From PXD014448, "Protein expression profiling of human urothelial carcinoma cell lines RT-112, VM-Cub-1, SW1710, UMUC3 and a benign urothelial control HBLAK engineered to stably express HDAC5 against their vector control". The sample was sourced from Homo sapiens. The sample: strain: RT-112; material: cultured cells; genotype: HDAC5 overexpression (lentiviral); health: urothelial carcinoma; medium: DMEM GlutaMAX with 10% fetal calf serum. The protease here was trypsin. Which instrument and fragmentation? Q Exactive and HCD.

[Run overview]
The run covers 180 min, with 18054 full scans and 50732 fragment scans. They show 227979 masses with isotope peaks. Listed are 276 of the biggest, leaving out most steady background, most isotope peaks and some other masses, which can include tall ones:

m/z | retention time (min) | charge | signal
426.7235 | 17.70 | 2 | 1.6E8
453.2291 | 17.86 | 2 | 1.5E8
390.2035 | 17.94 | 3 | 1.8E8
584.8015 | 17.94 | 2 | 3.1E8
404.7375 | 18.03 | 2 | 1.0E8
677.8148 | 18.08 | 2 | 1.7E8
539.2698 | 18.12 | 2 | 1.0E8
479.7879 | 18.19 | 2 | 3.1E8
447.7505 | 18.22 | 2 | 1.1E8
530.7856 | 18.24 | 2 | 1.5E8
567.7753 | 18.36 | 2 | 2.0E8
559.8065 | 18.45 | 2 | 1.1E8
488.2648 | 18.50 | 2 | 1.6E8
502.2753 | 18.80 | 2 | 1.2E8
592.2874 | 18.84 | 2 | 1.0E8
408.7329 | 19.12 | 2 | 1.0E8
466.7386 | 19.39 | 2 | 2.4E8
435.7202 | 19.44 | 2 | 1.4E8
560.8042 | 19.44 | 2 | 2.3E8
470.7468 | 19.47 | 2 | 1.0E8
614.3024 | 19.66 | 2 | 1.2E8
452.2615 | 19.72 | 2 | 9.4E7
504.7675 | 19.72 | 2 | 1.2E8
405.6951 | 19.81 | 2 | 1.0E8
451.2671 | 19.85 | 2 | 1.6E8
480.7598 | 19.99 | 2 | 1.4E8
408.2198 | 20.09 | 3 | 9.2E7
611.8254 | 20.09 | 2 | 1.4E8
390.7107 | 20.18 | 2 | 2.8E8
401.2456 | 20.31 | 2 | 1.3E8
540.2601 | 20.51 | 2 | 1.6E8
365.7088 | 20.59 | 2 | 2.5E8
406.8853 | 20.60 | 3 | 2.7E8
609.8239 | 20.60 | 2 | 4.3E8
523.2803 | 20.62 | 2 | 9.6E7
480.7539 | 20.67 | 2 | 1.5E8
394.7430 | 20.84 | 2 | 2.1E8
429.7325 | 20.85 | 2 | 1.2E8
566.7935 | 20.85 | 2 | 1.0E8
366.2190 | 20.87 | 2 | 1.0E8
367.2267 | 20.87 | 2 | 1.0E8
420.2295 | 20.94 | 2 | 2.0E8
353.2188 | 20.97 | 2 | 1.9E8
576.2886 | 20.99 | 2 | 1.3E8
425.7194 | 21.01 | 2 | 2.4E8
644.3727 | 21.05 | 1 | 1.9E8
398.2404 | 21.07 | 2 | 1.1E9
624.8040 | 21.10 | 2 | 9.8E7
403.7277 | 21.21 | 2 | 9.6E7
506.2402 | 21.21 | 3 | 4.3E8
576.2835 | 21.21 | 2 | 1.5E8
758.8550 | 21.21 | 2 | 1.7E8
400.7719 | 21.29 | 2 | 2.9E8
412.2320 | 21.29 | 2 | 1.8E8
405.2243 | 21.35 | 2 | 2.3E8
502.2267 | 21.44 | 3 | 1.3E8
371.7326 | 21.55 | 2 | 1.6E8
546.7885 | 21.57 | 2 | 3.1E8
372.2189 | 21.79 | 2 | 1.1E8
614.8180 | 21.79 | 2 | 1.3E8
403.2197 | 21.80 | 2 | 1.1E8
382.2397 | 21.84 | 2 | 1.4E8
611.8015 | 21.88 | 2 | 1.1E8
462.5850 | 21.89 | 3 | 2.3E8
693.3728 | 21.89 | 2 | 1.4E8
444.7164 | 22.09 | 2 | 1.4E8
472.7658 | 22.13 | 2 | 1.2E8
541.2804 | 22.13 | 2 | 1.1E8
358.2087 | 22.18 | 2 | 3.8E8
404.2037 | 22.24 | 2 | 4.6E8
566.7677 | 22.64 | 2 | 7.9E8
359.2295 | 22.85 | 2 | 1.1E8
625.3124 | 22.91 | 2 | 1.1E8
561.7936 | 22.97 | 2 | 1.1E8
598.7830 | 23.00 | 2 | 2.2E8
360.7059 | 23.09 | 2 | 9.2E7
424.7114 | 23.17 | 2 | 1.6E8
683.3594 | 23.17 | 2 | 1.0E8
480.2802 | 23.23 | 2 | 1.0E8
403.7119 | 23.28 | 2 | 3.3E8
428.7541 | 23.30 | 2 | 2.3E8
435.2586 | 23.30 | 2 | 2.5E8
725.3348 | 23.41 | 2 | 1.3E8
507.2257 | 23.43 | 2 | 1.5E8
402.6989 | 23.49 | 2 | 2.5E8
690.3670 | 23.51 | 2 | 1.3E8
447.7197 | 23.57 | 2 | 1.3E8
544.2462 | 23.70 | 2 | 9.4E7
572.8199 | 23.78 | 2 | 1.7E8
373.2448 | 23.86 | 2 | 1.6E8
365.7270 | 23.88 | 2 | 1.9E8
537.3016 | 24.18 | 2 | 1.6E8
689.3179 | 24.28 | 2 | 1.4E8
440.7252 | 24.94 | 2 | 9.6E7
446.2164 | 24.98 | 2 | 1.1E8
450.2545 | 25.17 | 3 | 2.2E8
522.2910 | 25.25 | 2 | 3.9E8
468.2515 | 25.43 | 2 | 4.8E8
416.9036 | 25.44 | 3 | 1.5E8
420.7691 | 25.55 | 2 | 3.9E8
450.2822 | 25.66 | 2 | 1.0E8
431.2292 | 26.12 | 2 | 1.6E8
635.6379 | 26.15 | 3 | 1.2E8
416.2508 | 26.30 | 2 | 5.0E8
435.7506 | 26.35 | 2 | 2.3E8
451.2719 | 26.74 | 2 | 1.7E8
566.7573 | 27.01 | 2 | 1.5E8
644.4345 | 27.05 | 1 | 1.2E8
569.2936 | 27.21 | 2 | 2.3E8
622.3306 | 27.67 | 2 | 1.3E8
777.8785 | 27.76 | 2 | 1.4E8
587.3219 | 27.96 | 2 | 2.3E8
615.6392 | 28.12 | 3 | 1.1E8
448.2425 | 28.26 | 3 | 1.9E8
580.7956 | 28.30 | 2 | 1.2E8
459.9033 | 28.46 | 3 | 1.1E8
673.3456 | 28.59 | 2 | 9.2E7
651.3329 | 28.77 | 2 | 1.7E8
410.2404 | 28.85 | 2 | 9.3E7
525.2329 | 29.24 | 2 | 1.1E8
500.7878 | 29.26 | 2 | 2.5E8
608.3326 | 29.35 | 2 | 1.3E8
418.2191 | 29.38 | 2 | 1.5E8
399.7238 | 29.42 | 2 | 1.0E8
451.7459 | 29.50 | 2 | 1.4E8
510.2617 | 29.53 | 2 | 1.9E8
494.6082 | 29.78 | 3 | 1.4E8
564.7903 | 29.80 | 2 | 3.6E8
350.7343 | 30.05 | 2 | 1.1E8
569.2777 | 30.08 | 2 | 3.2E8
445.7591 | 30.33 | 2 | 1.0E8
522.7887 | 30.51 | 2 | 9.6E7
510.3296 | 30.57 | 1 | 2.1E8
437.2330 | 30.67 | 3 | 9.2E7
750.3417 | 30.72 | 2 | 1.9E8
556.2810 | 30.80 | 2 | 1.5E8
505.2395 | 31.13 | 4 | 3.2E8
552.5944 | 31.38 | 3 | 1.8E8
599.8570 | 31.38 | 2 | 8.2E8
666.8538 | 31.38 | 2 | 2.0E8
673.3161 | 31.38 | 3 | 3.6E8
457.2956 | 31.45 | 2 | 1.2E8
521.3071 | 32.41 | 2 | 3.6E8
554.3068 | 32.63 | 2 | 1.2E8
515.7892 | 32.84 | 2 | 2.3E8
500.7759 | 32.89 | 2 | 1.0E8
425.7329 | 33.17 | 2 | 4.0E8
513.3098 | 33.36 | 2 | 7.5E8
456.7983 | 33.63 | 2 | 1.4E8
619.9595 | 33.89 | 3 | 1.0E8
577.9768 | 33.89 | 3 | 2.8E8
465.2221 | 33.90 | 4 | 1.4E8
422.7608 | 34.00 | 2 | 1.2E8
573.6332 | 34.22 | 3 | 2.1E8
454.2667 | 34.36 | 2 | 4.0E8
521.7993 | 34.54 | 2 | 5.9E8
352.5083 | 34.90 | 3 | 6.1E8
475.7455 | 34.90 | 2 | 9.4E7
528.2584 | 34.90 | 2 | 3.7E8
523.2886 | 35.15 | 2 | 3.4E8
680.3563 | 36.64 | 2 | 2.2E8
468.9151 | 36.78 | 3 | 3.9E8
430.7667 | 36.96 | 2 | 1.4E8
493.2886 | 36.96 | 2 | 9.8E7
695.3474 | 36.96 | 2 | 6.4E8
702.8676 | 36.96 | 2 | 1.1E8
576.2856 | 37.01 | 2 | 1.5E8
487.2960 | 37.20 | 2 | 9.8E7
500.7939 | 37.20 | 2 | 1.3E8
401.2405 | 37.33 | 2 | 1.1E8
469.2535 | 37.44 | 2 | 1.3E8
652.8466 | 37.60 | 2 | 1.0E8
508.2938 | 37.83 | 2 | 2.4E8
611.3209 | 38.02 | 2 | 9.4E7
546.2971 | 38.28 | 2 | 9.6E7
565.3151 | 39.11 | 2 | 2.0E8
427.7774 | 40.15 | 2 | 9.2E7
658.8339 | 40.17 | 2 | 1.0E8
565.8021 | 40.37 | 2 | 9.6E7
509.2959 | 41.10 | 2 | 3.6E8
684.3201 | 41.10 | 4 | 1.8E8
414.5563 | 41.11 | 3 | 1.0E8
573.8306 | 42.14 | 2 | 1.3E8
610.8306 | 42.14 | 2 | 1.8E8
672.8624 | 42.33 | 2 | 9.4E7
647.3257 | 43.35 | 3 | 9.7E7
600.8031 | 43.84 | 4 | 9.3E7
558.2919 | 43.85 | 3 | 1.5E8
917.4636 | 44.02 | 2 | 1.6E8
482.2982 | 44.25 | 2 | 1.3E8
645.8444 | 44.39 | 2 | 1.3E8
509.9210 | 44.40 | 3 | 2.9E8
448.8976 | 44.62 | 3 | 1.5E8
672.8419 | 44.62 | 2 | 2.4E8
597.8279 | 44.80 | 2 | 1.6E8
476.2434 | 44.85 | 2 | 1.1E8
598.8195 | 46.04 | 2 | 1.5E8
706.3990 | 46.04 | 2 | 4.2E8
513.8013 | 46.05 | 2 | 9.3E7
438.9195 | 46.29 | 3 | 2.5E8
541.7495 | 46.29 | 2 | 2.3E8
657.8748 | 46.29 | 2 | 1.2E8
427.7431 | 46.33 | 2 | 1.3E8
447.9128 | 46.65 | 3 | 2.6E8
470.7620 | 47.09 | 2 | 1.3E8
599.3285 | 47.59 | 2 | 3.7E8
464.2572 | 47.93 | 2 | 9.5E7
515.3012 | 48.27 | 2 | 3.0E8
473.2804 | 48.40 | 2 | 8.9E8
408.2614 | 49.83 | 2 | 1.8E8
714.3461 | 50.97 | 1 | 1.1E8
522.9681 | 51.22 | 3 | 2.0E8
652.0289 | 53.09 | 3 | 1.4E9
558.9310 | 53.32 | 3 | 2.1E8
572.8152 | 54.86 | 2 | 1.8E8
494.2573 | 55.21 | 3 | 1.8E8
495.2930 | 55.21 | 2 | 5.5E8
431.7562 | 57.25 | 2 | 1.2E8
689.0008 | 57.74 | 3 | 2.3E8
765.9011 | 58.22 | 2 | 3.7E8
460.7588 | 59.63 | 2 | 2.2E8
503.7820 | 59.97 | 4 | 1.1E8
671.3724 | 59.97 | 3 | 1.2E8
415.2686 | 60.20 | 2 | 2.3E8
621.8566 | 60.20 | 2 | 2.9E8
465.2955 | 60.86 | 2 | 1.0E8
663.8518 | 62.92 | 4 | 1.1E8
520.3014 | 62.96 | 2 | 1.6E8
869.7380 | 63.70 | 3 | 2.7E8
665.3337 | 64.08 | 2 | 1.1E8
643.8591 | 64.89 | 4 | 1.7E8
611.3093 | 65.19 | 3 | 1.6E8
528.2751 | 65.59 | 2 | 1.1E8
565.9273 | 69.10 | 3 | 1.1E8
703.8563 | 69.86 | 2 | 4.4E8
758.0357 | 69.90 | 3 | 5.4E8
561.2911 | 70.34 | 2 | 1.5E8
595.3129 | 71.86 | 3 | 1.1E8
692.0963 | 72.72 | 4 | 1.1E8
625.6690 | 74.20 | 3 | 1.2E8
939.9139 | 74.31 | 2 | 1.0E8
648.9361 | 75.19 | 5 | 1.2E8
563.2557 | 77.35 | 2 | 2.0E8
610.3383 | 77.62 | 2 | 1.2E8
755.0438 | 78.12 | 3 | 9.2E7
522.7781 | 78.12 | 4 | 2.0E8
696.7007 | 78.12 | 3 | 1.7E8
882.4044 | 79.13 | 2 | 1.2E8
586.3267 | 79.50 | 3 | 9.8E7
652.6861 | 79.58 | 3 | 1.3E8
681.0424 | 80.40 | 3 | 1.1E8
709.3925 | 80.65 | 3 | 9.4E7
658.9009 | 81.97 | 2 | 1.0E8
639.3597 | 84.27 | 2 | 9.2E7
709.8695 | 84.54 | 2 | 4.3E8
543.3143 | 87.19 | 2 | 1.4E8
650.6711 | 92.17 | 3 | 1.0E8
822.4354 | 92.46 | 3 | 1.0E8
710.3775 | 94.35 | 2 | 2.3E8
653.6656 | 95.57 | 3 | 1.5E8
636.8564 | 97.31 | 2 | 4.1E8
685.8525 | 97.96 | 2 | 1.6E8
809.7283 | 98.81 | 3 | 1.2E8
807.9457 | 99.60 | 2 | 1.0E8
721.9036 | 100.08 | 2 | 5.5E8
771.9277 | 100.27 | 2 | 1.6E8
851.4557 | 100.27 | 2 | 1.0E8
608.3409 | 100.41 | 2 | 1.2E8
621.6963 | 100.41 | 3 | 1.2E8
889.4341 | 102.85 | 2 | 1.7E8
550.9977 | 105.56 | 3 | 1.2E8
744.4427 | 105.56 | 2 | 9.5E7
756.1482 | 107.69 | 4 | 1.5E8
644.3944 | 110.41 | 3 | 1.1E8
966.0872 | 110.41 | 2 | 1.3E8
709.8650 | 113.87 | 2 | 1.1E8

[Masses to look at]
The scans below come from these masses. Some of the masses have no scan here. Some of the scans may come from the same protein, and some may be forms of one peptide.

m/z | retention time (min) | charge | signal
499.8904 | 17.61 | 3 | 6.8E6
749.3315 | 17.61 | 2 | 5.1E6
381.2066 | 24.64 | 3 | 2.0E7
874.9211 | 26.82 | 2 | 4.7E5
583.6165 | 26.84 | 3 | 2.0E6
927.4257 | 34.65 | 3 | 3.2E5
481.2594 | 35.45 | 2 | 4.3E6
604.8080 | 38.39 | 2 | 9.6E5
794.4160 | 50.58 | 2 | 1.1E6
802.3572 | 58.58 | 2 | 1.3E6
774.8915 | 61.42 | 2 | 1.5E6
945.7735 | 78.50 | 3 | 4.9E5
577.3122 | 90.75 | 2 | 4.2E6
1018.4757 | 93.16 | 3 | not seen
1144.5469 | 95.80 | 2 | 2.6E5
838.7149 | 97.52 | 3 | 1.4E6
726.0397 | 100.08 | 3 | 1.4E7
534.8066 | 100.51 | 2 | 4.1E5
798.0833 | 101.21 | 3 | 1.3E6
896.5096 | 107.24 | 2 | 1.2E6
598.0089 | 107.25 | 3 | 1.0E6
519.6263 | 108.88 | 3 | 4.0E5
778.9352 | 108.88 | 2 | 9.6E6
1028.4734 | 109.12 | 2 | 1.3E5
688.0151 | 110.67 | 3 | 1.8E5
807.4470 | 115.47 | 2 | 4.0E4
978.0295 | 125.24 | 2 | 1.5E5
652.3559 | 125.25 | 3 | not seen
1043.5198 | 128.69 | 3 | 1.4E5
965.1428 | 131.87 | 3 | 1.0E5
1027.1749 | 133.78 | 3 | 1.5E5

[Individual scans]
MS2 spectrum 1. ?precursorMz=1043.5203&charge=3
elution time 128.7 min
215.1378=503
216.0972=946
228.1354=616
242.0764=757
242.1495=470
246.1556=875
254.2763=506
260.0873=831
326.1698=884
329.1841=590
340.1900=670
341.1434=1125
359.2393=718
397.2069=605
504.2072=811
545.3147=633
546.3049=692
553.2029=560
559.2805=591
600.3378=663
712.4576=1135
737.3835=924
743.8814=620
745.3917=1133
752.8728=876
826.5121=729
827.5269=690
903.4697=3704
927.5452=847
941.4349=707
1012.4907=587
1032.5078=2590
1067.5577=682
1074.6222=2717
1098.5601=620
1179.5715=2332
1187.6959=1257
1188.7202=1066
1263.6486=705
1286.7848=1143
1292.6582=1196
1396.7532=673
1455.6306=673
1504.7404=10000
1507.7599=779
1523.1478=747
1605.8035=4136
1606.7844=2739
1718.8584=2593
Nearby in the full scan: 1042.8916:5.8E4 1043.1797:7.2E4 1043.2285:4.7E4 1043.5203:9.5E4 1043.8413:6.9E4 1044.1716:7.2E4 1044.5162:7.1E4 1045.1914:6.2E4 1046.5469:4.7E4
Candidate peptides: {"SAYC(cam)AASVASLTNIITPDLFEGTAEWIAR via the M+1 peak": "highly likely"}
Fragment ions: y13+ 1504.7404; y14+ 1605.8035; y8+ 903.4697; b16-NH3+ 1606.7844; y15+ 1718.8584; y9+ 1032.5078; y10+ 1179.5715; y11+ 1292.6582; y6+ 745.3917; int TN 216.0972; int PDL 326.1698; y13++ 752.8728; y2+ 246.1556; y3+ 359.2393; y4+ 545.3147; y13-H2O++ 743.8814; int NI 228.1354; b5+ 553.2029; int LT 215.1378

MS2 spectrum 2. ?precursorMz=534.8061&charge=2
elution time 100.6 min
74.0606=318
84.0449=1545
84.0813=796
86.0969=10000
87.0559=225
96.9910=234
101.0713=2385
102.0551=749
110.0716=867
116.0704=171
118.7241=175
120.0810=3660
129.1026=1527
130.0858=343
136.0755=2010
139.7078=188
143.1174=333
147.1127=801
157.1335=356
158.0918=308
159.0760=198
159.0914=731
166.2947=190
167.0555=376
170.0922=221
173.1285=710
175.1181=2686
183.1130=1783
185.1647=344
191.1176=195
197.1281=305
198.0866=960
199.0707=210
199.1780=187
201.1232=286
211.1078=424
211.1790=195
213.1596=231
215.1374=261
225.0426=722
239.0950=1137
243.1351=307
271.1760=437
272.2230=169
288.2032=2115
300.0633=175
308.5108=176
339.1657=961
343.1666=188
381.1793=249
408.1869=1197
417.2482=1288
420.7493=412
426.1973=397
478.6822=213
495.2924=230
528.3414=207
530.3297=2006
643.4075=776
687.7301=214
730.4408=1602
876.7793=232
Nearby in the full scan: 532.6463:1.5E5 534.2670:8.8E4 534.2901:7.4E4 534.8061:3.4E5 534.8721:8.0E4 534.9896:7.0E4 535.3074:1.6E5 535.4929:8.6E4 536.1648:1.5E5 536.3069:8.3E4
Candidate peptides: {"(pyro)-QVQSLLELR": "almost certain"}
Fragment ions: L/I immonium 86.0969; y1+ 175.1181; Q immonium 101.0713; y2+ 288.2032; y4+ 530.3297; a2+ 183.1130; y6+ 730.4408; a1+ 84.0449; y3+ 417.2482; b4-H2O+ 408.1869; b3+ 339.1657; y5+ 643.4075; E immonium 102.0551; int SL-CO 173.1285; y2-NH3+ 271.1760; b2+ 211.1078; y7-H2O++ 420.7493; b4+ 426.1973; y1-NH3+ 158.0918; int LE 243.1351; int SL 201.1232; int LE-CO 215.1374

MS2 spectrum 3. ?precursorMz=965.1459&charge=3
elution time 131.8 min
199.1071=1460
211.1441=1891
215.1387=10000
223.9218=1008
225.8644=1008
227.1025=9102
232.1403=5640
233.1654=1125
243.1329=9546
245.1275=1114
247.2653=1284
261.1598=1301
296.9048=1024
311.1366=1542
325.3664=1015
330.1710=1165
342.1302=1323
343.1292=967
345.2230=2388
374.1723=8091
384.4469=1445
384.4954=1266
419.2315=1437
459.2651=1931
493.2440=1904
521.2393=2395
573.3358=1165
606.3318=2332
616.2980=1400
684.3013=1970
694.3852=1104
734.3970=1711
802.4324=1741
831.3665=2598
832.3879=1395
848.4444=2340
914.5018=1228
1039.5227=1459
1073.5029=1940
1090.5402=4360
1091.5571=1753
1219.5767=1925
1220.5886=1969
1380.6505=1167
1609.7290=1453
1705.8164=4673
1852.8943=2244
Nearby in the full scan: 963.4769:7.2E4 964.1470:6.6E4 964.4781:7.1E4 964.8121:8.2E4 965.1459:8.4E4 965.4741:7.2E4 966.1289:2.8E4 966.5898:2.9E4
Candidate peptides: {"ELIPEFFYFPEFLENQNQFNLGR via the M+2 peak": "almost certain"}
Fragment ions: a2+ 215.1387; b2+ 243.1329; int PE 227.1025; int PEF 374.1723; y2+ 232.1403; y14+ 1705.8164; y9+ 1090.5402; int PEFFYF 831.3665; int PEFF 521.2393; y3+ 345.2230; y7+ 848.4444; y5+ 606.3318; y15+ 1852.8943; int PEFFY 684.3013; y10+ 13C 1220.5886; y9-NH3+ 1073.5029; y4+ 459.2651; y10+ 1219.5767; int IP 211.1441; y6+ 734.3970; int FY 311.1366; int PE-CO 199.1071; b8+ 1039.5227; int PEFLE 616.2980; int FL 261.1598; int FL-CO 233.1654; int FP 245.1275

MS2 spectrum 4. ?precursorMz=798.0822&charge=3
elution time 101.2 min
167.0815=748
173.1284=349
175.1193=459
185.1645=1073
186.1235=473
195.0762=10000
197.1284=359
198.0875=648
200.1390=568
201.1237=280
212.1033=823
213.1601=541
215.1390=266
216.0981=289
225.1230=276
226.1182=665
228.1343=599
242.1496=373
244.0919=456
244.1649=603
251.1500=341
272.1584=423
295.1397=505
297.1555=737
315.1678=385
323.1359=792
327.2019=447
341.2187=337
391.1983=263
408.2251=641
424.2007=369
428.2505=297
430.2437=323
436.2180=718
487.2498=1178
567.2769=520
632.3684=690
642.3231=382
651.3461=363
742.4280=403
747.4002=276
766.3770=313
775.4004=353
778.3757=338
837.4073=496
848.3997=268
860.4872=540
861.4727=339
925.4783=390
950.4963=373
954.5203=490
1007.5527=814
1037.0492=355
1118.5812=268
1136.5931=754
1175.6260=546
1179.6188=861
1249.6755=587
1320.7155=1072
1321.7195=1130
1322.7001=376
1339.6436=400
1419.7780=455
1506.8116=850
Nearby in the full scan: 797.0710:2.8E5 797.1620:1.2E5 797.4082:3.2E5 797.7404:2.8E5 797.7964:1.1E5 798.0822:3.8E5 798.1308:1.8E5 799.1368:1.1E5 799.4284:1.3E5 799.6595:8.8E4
Candidate peptides: {"(cam)-GTVLLADNVIC(cam)PGAPDFLAHVR": "about even"}
Fragment ions: y11+ 1179.6188; y9-H2O+ 1007.5527; b3-H2O+ 297.1555; b2-H2O+ 198.0875; y8+ 954.5203; y1+ 175.1193; y6+ 742.4280; y12+ 1339.6436; b3+ 315.1678; b4+ 428.2505; b2+ 216.0981

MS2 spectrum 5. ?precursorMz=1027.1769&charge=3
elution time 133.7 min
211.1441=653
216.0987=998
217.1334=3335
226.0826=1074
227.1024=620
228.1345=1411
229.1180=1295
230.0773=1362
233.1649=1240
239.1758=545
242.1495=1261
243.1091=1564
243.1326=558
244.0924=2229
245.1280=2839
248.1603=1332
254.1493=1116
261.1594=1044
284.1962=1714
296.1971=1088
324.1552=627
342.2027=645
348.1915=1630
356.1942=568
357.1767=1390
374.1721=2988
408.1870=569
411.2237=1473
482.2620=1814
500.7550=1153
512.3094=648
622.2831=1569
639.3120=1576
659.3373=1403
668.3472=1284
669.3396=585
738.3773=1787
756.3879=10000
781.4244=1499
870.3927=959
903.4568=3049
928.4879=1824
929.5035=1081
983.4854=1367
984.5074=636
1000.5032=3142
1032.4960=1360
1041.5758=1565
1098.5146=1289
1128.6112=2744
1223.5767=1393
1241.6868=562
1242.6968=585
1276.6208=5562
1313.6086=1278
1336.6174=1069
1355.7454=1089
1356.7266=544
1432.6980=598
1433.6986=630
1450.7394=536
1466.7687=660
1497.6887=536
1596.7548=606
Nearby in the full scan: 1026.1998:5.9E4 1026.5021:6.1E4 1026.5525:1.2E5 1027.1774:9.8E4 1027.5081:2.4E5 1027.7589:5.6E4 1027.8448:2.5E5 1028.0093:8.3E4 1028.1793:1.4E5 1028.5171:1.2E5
Candidate peptides: {"LAYSN(deam)GKDDEQNFIQNLSLFLC(cam)TFLK": "less likely", "LAYSNGKDDEQN(deam)FIQNLSLFLC(cam)TFLK": "less likely", "LAYSNGKDDEQNFIQNLSLFLC(cam)TFLK via the M+1 peak": "less likely"}
Fragment ions for the leading candidate: y9+ 1128.6112; y7+ 928.4879; b3+ 348.1915; y8+ 1041.5758; y6+ 781.4244; y5+ 668.3472; y11+ 1355.7454; y15++ 929.5035; y12-NH3+ 1466.7687; y16-H2O++ 984.5074; y10+ 13C 1242.6968; y10+ 1241.6868

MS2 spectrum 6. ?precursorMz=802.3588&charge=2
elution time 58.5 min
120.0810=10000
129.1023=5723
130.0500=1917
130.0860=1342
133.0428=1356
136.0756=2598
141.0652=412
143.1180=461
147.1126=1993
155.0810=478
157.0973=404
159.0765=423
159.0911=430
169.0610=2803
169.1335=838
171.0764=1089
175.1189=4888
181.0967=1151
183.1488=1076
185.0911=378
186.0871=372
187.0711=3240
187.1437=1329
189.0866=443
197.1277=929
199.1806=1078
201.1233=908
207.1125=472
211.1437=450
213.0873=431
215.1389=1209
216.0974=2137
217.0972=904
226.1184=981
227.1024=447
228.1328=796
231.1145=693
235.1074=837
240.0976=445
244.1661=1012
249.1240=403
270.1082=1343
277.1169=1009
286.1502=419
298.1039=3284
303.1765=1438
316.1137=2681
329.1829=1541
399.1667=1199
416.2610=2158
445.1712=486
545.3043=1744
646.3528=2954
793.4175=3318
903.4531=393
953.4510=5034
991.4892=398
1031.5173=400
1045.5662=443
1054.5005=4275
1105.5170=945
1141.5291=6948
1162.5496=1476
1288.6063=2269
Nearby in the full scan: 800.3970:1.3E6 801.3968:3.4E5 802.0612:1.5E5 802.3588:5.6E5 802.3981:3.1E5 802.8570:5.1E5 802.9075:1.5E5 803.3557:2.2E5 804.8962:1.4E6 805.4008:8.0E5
Candidate peptides: {"EGEFSTC(cam)FTELQR": "almost certain"}
Fragment ions: F immonium 120.0810; y9+ 1141.5291; y7+ 953.4510; y1+ 175.1189; y8+ 1054.5005; y6+ 793.4175; b3-H2O+ 298.1039; b2+ 187.0711; y5+ 646.3528; b2-H2O+ 169.0610; b3+ 316.1137; y10+ 1288.6063; y3+ 416.2610; y4+ 545.3043; y2+ 303.1765; C(cam) immonium 133.0428; int ST-H2O 171.0764; int EF 277.1169; int FS-H2O 217.0972; int FS 235.1074; int FT-H2O 231.1145; b4-H2O+ 445.1712; int FS-CO 207.1125; int ST 189.0866; a2+ 159.0765; y2-NH3+ 286.1502; int FT 249.1240

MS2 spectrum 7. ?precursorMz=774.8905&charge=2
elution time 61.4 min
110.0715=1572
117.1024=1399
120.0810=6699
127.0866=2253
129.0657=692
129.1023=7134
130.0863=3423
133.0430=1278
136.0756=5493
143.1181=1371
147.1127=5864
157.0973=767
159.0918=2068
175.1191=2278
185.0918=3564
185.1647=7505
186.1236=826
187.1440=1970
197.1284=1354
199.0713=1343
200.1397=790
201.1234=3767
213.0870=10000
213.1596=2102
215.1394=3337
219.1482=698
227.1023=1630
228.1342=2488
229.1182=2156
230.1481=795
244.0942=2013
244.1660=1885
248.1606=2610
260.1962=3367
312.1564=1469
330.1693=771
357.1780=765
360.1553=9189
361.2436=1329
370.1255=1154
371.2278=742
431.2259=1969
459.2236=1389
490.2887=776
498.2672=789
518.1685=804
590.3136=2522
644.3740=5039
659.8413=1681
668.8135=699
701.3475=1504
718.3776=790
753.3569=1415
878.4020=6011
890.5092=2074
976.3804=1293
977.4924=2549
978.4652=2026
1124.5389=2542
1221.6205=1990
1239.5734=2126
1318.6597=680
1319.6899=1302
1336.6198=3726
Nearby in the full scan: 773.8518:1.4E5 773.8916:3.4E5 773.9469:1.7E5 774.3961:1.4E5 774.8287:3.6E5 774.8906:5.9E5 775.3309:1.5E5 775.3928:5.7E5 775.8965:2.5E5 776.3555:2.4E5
Candidate peptides: {"VIPDFVC(cam)QGGDITK": "almost certain"}
Fragment ions: int PDF 360.1553; a2+ 185.1647; y1-H2O+ 129.1023; F immonium 120.0810; y8+ 878.4020; y1+ 147.1127; y12+ 1336.6198; y1-NH3+ 130.0863; y2+ 248.1606; y10+ 1124.5389; y6+ 590.3136; y11+ 1239.5734; b2+ 213.1596; y7-NH3+ 701.3475; int PDFV 459.2236; y3+ 361.2436; C(cam) immonium 133.0430; y2-H2O+ 230.1481; y7+ 718.3776; y12++ 668.8135

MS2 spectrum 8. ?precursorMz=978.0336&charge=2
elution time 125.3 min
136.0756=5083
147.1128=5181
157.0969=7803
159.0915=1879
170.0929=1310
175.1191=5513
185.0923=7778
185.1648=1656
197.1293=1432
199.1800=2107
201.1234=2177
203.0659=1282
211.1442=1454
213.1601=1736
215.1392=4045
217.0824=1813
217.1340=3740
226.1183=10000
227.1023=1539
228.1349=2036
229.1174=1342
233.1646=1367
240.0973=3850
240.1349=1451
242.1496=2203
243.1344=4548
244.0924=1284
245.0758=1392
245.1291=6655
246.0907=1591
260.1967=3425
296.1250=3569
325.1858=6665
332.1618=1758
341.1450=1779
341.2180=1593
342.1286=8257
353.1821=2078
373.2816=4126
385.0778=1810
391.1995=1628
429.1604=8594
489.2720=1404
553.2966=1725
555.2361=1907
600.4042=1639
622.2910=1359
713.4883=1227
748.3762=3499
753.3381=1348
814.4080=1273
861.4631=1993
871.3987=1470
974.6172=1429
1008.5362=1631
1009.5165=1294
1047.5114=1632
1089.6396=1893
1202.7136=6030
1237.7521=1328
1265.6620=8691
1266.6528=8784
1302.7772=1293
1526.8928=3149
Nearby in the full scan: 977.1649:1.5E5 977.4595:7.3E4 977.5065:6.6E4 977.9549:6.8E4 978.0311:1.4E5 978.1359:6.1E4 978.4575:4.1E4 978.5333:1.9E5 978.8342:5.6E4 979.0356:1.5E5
Candidate peptides: {"SPEDPQVLDNFLQVLIK": "almost certain"}
Fragment ions: b4+ 429.1604; int PED 342.1286; a2+ 157.0969; b2+ 185.0923; int PQV 325.1858; y10+ 1202.7136; y1+ 147.1128; y3+ 373.2816; b3-H2O+ 296.1250; y2+ 260.1967; y13+ 1526.8928; y9+ 1089.6396; int DPQ 341.1450; int PQVLD 553.2966; y5+ 600.4042; int QVL 341.2180; y8+ 974.6172; b7+ 753.3381; y6+ 713.4883

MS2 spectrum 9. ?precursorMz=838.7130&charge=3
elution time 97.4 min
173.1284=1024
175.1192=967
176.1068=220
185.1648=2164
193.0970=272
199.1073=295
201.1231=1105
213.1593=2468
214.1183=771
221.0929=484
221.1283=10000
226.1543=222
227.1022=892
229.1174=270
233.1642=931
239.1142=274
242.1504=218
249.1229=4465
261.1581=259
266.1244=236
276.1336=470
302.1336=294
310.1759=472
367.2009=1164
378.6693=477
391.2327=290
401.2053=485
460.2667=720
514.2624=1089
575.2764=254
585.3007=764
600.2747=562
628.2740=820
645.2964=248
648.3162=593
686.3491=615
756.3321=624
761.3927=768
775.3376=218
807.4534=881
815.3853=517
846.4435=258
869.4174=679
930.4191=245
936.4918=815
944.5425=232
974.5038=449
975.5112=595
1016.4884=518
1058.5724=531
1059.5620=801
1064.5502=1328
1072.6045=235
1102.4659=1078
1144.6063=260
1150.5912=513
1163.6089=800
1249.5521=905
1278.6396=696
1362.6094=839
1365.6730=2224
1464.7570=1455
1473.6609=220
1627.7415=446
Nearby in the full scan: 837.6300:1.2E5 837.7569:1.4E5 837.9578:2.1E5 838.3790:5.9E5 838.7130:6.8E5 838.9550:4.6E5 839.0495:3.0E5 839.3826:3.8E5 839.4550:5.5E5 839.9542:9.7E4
Candidate peptides: {"TFFPEYTHQLFGDDETAFGYK via the M+1 peak": "highly likely"}
Fragment ions: a2+ 221.1283; b2+ 249.1229; y3+ 367.2009; y4+ 514.2624; y10+ 1102.4659; int LF-CO 233.1642; y11+ 1249.5521; int PE 227.1022; y12+ 1362.6094; int PEYTH 628.2740; y5+ 585.3007; int PEYTHQ 756.3321; y6+ 686.3491; y7+ 815.3853; int GY 221.0929; y2+ 310.1759; int AFG 276.1336; y14+ 1627.7415; int PE-CO 199.1073; int ETA 302.1336; int TH 239.1142; int GY-CO 193.0970; int LF 261.1581; y8+ 930.4191; int HQ 266.1244; y13-NH3+ 1473.6609; int QL 242.1504

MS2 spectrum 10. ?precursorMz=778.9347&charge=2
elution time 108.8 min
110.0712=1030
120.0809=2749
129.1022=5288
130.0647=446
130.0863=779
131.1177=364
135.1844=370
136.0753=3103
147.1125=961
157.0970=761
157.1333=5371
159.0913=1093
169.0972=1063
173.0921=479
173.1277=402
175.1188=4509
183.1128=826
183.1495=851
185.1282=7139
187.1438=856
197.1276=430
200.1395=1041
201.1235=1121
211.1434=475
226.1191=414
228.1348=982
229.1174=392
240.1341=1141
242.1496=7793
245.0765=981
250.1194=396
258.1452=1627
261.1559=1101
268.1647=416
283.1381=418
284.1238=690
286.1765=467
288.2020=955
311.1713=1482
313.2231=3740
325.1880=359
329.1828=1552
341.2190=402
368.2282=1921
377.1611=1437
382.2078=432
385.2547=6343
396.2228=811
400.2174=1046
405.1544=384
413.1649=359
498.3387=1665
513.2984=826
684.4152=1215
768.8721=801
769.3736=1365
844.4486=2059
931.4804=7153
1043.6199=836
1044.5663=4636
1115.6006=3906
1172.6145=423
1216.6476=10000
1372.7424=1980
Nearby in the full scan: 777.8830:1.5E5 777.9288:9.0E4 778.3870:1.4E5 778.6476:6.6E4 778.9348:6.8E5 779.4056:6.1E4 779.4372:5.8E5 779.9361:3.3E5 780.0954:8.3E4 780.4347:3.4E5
Candidate peptides: {"LAGVTALSC(cam)WLPLR": "almost certain"}
Fragment ions: y10+ 1216.6476; b3+ 242.1496; y7+ 931.4804; b2+ 185.1282; y3+ 385.2547; a2+ 157.1333; int GV-CO 129.1022; y8+ 1044.5663; y1+ 175.1188; y9+ 1115.6006; a4+ 313.2231; y6+ 844.4486; y12+ 1372.7424; y3-NH3+ 368.2282; y4+ 498.3387; int GVT 258.1452; int AGVT 329.1828; y5+ 684.4152; int GVT-H2O 240.1341; int VT 201.1235; W immonium 159.0913; int AGV 228.1348; y2+ 288.2020; int LP-CO 183.1495; int VT-H2O 183.1128; b6+ 513.2984; int GV 157.0970; int TA 173.0921; int LP 211.1434; int TAL 286.1765; b11+ 1172.6145; int TAL-H2O 268.1647; b4+ 341.2190; int VT-CO 173.1277

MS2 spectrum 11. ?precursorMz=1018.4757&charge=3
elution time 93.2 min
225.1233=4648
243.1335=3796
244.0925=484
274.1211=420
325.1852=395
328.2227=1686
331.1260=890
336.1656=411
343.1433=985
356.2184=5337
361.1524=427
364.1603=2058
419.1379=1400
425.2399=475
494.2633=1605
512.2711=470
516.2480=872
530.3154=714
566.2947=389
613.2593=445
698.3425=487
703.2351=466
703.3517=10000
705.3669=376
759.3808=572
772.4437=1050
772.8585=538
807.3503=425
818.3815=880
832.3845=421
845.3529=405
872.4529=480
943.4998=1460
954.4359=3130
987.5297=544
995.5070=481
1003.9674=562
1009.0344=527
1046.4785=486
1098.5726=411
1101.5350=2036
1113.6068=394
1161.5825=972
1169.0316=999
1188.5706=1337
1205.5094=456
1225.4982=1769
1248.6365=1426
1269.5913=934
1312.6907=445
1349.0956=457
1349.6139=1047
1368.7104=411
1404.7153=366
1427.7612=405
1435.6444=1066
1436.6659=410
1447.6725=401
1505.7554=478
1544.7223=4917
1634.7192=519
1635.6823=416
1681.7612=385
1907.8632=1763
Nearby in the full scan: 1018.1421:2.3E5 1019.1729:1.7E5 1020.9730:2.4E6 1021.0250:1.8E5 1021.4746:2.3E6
Candidate peptides: no reliable match

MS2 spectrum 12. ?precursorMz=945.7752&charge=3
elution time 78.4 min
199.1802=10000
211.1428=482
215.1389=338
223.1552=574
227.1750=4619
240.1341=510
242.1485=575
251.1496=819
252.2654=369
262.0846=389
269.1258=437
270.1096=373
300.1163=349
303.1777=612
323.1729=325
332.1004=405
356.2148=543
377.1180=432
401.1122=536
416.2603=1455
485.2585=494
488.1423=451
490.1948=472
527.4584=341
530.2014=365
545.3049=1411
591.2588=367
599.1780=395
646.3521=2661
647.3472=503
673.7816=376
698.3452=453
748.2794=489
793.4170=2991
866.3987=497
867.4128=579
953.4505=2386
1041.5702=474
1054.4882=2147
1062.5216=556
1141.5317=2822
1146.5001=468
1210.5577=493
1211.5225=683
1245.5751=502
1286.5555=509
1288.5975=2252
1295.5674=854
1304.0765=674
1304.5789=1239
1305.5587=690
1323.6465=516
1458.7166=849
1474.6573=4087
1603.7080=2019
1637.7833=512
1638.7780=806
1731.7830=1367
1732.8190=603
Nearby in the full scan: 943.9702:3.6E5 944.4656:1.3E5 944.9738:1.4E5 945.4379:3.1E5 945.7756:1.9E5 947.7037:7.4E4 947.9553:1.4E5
Candidate peptides: {"LIEEC(cam)TDLQKEGEFSTC(cam)FTELQR via the M+2 peak": "almost certain"}
Fragment ions: a2+ 199.1802; b2+ 227.1750; y12+ 1474.6573; y6+ 793.4170; y9+ 1141.5317; y5+ 646.3521; y7+ 953.4505; y10+ 1288.5975; y8+ 1054.4882; y13+ 1603.7080; y3+ 416.2603; y4+ 545.3049; y14+ 1731.7830; y21++ 13C 1304.5789; y21-NH3++ 1295.5674; y21++ 1304.0765; y2+ 303.1777; int LQ 242.1485; b3+ 356.2148; y14++ 866.3987; b4+ 485.2585; int C(cam)TDL 490.1948; int C(cam)T 262.0846

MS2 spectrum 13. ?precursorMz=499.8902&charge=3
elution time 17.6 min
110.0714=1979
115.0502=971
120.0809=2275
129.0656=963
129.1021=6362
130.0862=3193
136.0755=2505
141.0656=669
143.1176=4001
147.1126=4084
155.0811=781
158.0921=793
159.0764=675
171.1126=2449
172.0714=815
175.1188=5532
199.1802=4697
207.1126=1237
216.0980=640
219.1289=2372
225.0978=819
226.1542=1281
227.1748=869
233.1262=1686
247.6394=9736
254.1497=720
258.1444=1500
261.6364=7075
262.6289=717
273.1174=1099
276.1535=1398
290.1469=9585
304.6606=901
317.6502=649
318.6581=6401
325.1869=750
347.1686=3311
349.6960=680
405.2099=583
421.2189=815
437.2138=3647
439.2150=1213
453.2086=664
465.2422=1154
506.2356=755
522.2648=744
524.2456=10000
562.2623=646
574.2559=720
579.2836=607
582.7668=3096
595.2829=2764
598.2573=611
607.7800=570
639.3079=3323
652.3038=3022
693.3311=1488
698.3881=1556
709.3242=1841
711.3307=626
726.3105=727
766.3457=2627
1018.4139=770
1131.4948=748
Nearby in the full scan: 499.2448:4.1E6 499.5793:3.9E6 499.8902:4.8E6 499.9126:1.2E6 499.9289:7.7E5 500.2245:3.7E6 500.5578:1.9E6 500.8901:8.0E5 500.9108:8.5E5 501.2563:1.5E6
Candidate peptides: {"(pyro)-QFLDFGSVNAC(cam)EK": "highly likely"}
Fragment ions: y1-H2O+ 129.1021; y1+ 147.1126; y1-NH3+ 130.0862; F immonium 120.0809; y2-H2O+ 258.1444; y2+ 276.1535; y9++ 506.2356

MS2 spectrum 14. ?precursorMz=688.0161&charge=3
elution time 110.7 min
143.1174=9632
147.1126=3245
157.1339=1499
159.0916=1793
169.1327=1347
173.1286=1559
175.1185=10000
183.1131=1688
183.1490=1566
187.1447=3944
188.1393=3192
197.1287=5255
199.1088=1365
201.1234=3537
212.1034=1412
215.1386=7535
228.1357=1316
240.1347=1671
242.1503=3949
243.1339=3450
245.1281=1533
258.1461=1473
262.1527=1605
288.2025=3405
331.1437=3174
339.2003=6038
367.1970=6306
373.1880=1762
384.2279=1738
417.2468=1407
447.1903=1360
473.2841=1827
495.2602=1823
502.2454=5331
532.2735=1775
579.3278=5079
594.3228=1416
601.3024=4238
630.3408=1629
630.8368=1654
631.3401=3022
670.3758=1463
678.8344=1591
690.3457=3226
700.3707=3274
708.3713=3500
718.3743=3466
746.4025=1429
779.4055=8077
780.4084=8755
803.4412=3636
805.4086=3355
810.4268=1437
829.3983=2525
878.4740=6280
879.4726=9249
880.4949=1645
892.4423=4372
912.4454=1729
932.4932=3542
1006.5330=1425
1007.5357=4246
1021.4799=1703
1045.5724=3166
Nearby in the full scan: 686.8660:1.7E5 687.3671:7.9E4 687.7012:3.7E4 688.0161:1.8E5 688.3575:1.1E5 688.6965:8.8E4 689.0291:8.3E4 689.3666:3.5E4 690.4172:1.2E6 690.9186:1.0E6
Candidate peptides: {"LDPFQEVVLESSSVDELR": "almost certain"}
Fragment ions: y1+ 175.1185; y9-H2O++ 502.2454; y8+ 892.4423; b5+ 601.3024; a2+ 201.1234; y6+ 718.3743; y2+ 288.2025; y7+ 805.4086; y6-H2O+ 700.3707; y5+ 631.3401; b7+ 829.3983; y4+ 532.2735; int PFQ 373.1880; y9+ 1021.4799; y3+ 417.2468

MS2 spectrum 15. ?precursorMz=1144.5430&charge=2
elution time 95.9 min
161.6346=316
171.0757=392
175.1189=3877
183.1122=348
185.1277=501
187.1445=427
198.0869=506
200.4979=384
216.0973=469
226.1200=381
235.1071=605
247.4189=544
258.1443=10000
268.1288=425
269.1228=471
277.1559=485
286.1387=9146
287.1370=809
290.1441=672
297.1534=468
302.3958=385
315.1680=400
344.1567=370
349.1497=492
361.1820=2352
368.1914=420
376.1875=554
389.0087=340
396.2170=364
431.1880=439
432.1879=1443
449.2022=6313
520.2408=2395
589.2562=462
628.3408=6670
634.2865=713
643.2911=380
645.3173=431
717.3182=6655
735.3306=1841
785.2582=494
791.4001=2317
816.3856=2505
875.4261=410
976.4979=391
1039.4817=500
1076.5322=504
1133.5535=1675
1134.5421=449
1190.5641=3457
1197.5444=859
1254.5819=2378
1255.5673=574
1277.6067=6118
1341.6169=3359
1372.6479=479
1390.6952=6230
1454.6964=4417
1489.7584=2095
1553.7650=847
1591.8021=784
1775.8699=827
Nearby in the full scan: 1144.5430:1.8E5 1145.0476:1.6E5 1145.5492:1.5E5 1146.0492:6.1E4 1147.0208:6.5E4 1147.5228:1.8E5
Candidate peptides: {"(cam)-DLYANTVLSGGTTM(ox)YPGIADR": "more likely than not"}
Fragment ions: a2+ 258.1443; b2+ 286.1387; y6+ 628.3408; b6-H2O+ 717.3182; b3+ 449.2022; y14-CH4SO+ 1390.6952; y13-CH4SO+ 1277.6067; y14+ 1454.6964; y1+ 175.1189; y13+ 1341.6169; b7-H2O+ 816.3856; b4+ 520.2408; y12+ 1254.5819; y3+ 361.1820; y7+ 791.4001; y15-CH4SO+ 1489.7584; b6+ 735.3306; y11-CH4SO+ 1133.5535; y11+ 1197.5444; y15+ 1553.7650; int ANT 287.1370; b5+ 634.2865; y2+ 290.1441; int YA 235.1071; int NT-H2O 198.0869; y10-CH4SO+ 1076.5322; int IA 185.1277; y9+ 1039.4817; int YAN 349.1497; int LY 277.1559; int ANT-H2O 269.1228; int NT 216.0973; int NTV-H2O 297.1534; b3-H2O+ 431.1880; b2-H2O+ 268.1288; int NTV 315.1680; y3-NH3+ 344.1567

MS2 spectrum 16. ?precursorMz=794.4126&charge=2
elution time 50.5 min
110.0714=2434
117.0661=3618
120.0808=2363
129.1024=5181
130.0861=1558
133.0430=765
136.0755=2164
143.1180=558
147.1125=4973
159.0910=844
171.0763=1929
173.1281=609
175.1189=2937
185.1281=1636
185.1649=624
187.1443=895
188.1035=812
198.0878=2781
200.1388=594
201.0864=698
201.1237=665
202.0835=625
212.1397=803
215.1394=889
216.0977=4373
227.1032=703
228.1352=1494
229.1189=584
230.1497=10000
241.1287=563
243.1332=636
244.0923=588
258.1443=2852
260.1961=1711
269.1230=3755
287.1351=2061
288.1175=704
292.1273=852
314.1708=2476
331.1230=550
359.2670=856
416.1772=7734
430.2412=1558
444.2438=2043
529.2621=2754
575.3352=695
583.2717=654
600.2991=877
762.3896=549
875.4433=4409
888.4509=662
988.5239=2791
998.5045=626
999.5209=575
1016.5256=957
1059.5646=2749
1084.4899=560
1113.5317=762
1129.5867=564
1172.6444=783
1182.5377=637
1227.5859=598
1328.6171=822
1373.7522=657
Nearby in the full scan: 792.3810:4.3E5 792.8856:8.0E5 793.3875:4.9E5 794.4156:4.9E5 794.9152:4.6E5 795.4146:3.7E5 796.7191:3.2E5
Candidate peptides: {"(cam)-ASAELALGENSEVLK": "more likely than not"}
Fragment ions: b4+ 416.1772; y1-H2O+ 129.1024; y1+ 147.1125; y8+ 875.4433; b2+ 216.0977; b3-H2O+ 269.1230; y9+ 988.5239; b2-H2O+ 198.0878; b5+ 529.2621; y10+ 1059.5646; int AEL 314.1708; b3+ 287.1351; y2+ 260.1961; int LA 185.1281; y1-NH3+ 130.0861; int EL-CO 215.1394; b6+ 600.2991; y3+ 359.2670; b13+ 1328.6171; a2+ 188.1035; y11+ 1172.6444; int SAE 288.1175; int AE 201.0864; y5+ 575.3352; int EV-CO 201.1237; int EL 243.1332; int NS 202.0835; int EN 244.0923; int EV 229.1189; int ENS 331.1230

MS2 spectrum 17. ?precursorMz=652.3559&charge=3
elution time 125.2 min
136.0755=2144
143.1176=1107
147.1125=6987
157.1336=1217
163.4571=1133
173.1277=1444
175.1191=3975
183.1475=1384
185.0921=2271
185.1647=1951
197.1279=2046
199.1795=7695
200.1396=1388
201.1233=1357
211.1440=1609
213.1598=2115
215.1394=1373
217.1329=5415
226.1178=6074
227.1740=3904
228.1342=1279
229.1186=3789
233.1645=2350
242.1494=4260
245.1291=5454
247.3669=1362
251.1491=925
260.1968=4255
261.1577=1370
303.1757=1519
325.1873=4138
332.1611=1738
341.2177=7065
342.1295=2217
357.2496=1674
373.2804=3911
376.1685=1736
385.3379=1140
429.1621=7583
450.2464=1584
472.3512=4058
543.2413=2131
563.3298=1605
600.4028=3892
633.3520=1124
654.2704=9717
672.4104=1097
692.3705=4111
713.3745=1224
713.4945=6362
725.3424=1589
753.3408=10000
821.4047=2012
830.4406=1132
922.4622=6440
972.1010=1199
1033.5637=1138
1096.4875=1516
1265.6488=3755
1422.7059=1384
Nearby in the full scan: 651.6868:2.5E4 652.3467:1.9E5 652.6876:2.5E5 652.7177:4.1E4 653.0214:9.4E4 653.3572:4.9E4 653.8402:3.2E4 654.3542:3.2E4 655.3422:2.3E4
The same neutral mass as scan 8, at another charge and at about the same time. The peaks in common include scan 8's b2+, b4+, b7+, y1+, y2+, y3+, y5+ and y6+.
Candidate peptides: {"SPEDPQVLDNFLQVLIK": "almost certain"}
Fragment ions: b7+ 753.3408; b6+ 654.2704; b4+ 429.1621; int QVL 341.2177; y1+ 147.1125; y6+ 713.4945; y2+ 260.1968; int PQV 325.1873; y4+ 472.3512; y3+ 373.2804; y5+ 600.4028; b2+ 185.0921; int PED 342.1295; y6++ 357.2496; a7+ 725.3424

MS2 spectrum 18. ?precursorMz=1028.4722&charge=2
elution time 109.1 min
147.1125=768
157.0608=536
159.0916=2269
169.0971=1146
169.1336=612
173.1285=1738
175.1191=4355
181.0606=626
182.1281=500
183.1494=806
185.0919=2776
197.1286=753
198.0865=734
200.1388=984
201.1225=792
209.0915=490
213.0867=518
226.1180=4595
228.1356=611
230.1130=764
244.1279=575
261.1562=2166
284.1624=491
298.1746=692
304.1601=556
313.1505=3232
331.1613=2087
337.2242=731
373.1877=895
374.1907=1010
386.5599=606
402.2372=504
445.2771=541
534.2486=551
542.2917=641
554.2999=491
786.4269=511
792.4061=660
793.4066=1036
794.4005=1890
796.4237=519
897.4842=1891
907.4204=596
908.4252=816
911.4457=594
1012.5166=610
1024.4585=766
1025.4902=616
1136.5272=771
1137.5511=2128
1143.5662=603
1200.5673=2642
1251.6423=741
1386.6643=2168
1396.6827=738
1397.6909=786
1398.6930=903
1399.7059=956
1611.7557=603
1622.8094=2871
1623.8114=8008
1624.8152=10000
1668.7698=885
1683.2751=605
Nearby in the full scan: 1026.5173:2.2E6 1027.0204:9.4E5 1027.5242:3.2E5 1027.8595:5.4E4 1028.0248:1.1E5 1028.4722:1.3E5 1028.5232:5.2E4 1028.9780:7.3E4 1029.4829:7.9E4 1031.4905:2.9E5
Candidate peptides: {"NSWGPQWGMN(deam)GYFLIER": "almost certain"}
Fragment ions: y1+ 175.1191; y10+ 1200.5673; W immonium 159.0916; y11+ 1386.6643; y7+ 897.4842; y14+ 1668.7698; y8+ 1012.5166; y9+ 1143.5662; y13+ 1611.7557; y2+ 304.1601

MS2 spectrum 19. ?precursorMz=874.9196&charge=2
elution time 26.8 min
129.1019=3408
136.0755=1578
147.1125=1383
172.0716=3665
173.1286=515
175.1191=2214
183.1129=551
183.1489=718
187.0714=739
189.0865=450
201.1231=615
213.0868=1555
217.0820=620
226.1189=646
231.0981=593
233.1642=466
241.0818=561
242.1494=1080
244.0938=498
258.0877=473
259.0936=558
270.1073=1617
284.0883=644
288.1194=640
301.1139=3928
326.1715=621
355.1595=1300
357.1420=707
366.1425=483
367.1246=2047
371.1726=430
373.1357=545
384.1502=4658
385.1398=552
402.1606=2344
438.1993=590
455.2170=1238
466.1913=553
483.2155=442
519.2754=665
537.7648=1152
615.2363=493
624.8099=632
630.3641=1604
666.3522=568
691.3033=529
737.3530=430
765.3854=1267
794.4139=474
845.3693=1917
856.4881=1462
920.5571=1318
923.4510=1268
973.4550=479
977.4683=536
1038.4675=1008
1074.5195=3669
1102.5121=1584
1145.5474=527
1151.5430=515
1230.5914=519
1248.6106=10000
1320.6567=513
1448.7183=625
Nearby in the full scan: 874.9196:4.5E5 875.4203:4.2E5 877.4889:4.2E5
Candidate peptides: {"NGETVPIDEQFDKEK": "almost certain"}
Fragment ions: y10+ 1248.6106; b4-H2O+ 384.1502; b3+ 301.1139; b2+ 172.0716; y1-H2O+ 129.1019; b4+ 402.1606; int GET-H2O 270.1073; int ET-H2O 213.0868; y1+ 147.1125; y7+ 923.4510; y8+ 1038.4675; int GE 187.0714; y4+ 519.2754; b3-NH3+ 284.0883; int GET 288.1194; y10++ 624.8099; y12+ 1448.7183; int PID 326.1715; int TV 201.1231; int ET 231.0981; y5+ 666.3522; b4-NH3+ 385.1398; int TV-H2O 183.1129; int DEQ 373.1357; y10-H2O+ 1230.5914; int TV-CO 173.1286; y9+ 1151.5430; y6+ 794.4139; b5-H2O+ 483.2155; b13++ 737.3530

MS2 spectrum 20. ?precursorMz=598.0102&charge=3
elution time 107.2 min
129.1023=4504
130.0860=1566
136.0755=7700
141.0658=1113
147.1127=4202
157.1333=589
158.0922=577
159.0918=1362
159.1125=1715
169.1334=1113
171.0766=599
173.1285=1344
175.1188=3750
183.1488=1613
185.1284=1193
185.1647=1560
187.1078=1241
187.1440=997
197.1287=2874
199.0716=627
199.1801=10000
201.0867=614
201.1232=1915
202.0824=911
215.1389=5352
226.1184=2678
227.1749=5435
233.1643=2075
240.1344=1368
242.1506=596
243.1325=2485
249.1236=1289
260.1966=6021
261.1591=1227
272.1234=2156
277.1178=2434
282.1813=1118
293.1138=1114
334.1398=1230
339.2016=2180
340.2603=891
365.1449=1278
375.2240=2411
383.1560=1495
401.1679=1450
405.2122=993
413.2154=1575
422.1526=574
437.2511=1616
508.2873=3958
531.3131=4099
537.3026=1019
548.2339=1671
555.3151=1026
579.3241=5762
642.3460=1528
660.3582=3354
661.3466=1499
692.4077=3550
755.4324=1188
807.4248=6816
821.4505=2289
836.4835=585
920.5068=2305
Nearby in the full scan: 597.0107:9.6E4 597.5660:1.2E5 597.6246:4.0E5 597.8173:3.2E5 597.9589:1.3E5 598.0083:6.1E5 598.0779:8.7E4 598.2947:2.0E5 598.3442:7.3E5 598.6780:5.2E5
Candidate peptides: {"LILTSSASVIFEGVDIK": "almost certain"}
Fragment ions: a2+ 199.1801; y7+ 807.4248; y2+ 260.1966; b2+ 227.1749; y1-H2O+ 129.1023; y1+ 147.1127; y5+ 531.3131; y6+ 660.3582; y3+ 375.2240; y8+ 920.5068; int GVD 272.1234; y1-NH3+ 130.0860; y6-H2O+ 642.3460; int EGVD 401.1679; int FEG 334.1398; b8-H2O+ 755.4324; b3+ 340.2603

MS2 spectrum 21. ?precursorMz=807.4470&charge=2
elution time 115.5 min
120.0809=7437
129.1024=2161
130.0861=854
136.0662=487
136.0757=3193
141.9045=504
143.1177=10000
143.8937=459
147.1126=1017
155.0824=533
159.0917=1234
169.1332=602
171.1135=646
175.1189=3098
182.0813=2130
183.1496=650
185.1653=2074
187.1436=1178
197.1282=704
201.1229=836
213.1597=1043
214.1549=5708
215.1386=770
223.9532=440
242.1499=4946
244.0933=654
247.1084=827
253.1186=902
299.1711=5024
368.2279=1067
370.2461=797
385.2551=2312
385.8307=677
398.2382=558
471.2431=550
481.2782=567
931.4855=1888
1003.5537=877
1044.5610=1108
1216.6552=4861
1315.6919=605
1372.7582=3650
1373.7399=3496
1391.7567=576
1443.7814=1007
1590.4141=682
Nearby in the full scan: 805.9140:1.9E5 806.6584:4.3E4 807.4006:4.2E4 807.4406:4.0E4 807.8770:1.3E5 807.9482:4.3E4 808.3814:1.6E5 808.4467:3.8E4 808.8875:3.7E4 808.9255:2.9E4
Relative to scan 10, the neutral mass is about 57.02 Da heavier. Shared peaks include that scan's y1+, y3+, y7+, y8+, y10+ and y12+. Shifted by that mass: that scan's b2+ to 242.1499, b3+ to 299.1711, b4+ to 398.2382.
Candidate peptides: {"(cam)-LAGVTALSC(cam)WLPLR": "highly likely"}
Fragment ions: a1+ 143.1177; a2+ 214.1549; b3+ 299.1711; b2+ 242.1499; y10+ 1216.6552; y12+ 1372.7582; y1+ 175.1189; y3+ 385.2551; y7+ 931.4855; W immonium 159.0917; y8+ 1044.5610; y3-NH3+ 368.2279; y13+ 1443.7814; int VT 201.1229; a4+ 370.2461; b1+ 171.1135; b5-H2O+ 481.2782; b4+ 398.2382

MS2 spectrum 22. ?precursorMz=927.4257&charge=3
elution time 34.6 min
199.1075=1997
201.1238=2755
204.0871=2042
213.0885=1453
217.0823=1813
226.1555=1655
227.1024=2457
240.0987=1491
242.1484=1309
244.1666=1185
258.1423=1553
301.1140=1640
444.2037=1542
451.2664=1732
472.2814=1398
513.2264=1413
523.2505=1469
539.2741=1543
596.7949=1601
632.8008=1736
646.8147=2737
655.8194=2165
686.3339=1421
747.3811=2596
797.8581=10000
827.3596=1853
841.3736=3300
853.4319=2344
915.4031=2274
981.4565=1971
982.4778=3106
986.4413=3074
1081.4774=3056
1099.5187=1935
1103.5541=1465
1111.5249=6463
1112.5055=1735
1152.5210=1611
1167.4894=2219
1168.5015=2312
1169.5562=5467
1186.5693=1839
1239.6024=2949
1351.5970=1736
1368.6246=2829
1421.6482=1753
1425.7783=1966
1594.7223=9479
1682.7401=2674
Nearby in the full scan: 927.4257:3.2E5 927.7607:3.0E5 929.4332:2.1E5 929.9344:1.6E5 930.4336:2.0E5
Candidate peptides: {"KAEDIENDALSPEEQEEC(cam)KNYLR": "almost certain"}
Fragment ions: y12++ 797.8581; y12+ 1594.7223; y8+ 1111.5249; y13++ 841.3736; y7+ 982.4778; b9+ 986.4413; y9+ 1239.6024; y10+ 1368.6246; int LS 201.1238; int PE 227.1024; y6+ 853.4319; b8+ 915.4031; int PE-CO 199.1075; b10+ 1099.5187; b11+ 1186.5693; y10-NH3+ 1351.5970; y18++ 1112.5055; y3+ 451.2664; int NDA 301.1140; b5-H2O+ 539.2741; b4+ 444.2037; b6+ 686.3339

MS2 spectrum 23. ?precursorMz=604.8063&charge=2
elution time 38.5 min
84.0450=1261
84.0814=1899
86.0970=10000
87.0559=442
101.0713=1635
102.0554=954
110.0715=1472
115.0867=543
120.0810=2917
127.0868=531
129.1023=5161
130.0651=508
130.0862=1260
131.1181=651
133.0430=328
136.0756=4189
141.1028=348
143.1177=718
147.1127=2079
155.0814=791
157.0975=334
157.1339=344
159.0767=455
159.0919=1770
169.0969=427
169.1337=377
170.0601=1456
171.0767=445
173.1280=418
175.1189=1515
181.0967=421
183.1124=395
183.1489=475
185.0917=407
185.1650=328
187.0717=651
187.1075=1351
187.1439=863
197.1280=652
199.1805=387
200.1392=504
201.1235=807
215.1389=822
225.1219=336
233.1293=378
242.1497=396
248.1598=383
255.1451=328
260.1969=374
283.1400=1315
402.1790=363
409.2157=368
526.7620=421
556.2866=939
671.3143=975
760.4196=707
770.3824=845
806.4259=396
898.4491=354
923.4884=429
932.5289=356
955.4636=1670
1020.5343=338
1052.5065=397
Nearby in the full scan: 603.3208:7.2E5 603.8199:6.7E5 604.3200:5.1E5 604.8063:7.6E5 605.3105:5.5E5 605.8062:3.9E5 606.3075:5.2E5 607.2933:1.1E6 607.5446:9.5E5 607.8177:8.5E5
Candidate peptides: {"GVPGQVDFYAR": "almost certain"}
Fragment ions: a2+ 129.1023; Y immonium 136.0756; F immonium 120.0810; y8+ 955.4636; Q immonium 101.0713; y1+ 175.1189; int PGQ 283.1400; Q-NH3 immonium 84.0450; y5+ 671.3143; y4+ 556.2866; y6+ 770.3824; y9++ 526.7620; y9+ 1052.5065; y3+ 409.2157; y7+ 898.4491; b2+ 157.0975

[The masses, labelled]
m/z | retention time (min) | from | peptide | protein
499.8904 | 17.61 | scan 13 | (pyro)-QFLDFGSVNAC(cam)EK | PDK1
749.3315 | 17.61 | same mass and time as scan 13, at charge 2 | (pyro)-QFLDFGSVNAC(cam)EK | PDK1
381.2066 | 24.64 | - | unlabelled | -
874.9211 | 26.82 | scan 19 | NGETVPIDEQFDKEK | KIF5B
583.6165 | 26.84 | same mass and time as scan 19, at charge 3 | NGETVPIDEQFDKEK | KIF5B
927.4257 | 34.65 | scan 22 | KAEDIENDALSPEEQEEC(cam)KNYLR | RANBP2
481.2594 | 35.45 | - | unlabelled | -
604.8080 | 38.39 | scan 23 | GVPGQVDFYAR | PDK1
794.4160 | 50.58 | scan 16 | (cam)-ASAELALGENSEVLK (uncertain) | GOT2, if the peptide is right
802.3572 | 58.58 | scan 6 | EGEFSTC(cam)FTELQR | OAS1
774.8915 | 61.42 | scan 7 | VIPDFVC(cam)QGGDITK | RANBP2
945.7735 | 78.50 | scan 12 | LIEEC(cam)TDLQKEGEFSTC(cam)FTELQR via the M+2 peak | OAS1
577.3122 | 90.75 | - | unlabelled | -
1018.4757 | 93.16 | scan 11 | unlabelled | -
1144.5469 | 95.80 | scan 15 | (cam)-DLYANTVLSGGTTM(ox)YPGIADR (uncertain) | ACTG1 (or a close relative), if the peptide is right
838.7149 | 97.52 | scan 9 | TFFPEYTHQLFGDDETAFGYK via the M+1 peak | HAT1
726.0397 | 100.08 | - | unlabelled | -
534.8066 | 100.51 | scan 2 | (pyro)-QVQSLLELR | PLCB3
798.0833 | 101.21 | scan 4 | (cam)-GTVLLADNVIC(cam)PGAPDFLAHVR (only a guess) | COMT, if the peptide is right
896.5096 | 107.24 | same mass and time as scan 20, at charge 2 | LILTSSASVIFEGVDIK | NSDHL
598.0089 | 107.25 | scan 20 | LILTSSASVIFEGVDIK | NSDHL
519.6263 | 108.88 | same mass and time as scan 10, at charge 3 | LAGVTALSC(cam)WLPLR | LYPLA1
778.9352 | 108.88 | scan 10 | LAGVTALSC(cam)WLPLR | LYPLA1
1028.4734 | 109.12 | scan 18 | NSWGPQWGMN(deam)GYFLIER | CTSH
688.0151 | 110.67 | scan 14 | LDPFQEVVLESSSVDELR | USP47
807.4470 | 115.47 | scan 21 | (cam)-LAGVTALSC(cam)WLPLR | LYPLA1
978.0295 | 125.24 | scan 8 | SPEDPQVLDNFLQVLIK | PDK3
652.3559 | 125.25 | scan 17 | SPEDPQVLDNFLQVLIK | PDK3
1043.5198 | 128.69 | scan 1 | SAYC(cam)AASVASLTNIITPDLFEGTAEWIAR via the M+1 peak | -
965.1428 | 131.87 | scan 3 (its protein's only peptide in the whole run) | ELIPEFFYFPEFLENQNQFNLGR via the M+2 peak | NBEAL1 (rests on one peptide)
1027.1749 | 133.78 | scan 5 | LAYSN(deam)GKDDEQNFIQNLSLFLC(cam)TFLK (only a guess) | XPO1, if the peptide is right

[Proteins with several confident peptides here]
- Scans 6 and 12: 2 peptides of 2'-5'-oligoadenylate synthase 1 (OAS1, P00973). These scans cover residues 173-195 of its 400 residues.
- Scans 7 and 22: 2 peptides of E3 SUMO-protein ligase RanBP2 (RANBP2, P49792). These scans cover residues 690-712 and 3116-3129 of its 3224 residues.
- Scans 13 and 23: 2 peptides of [Pyruvate dehydrogenase (acetyl-transferring)] kinase isozyme 1, mitochondrial (PDK1, Q15118). These scans cover residues 41-51 and 61-73 of its 436 residues.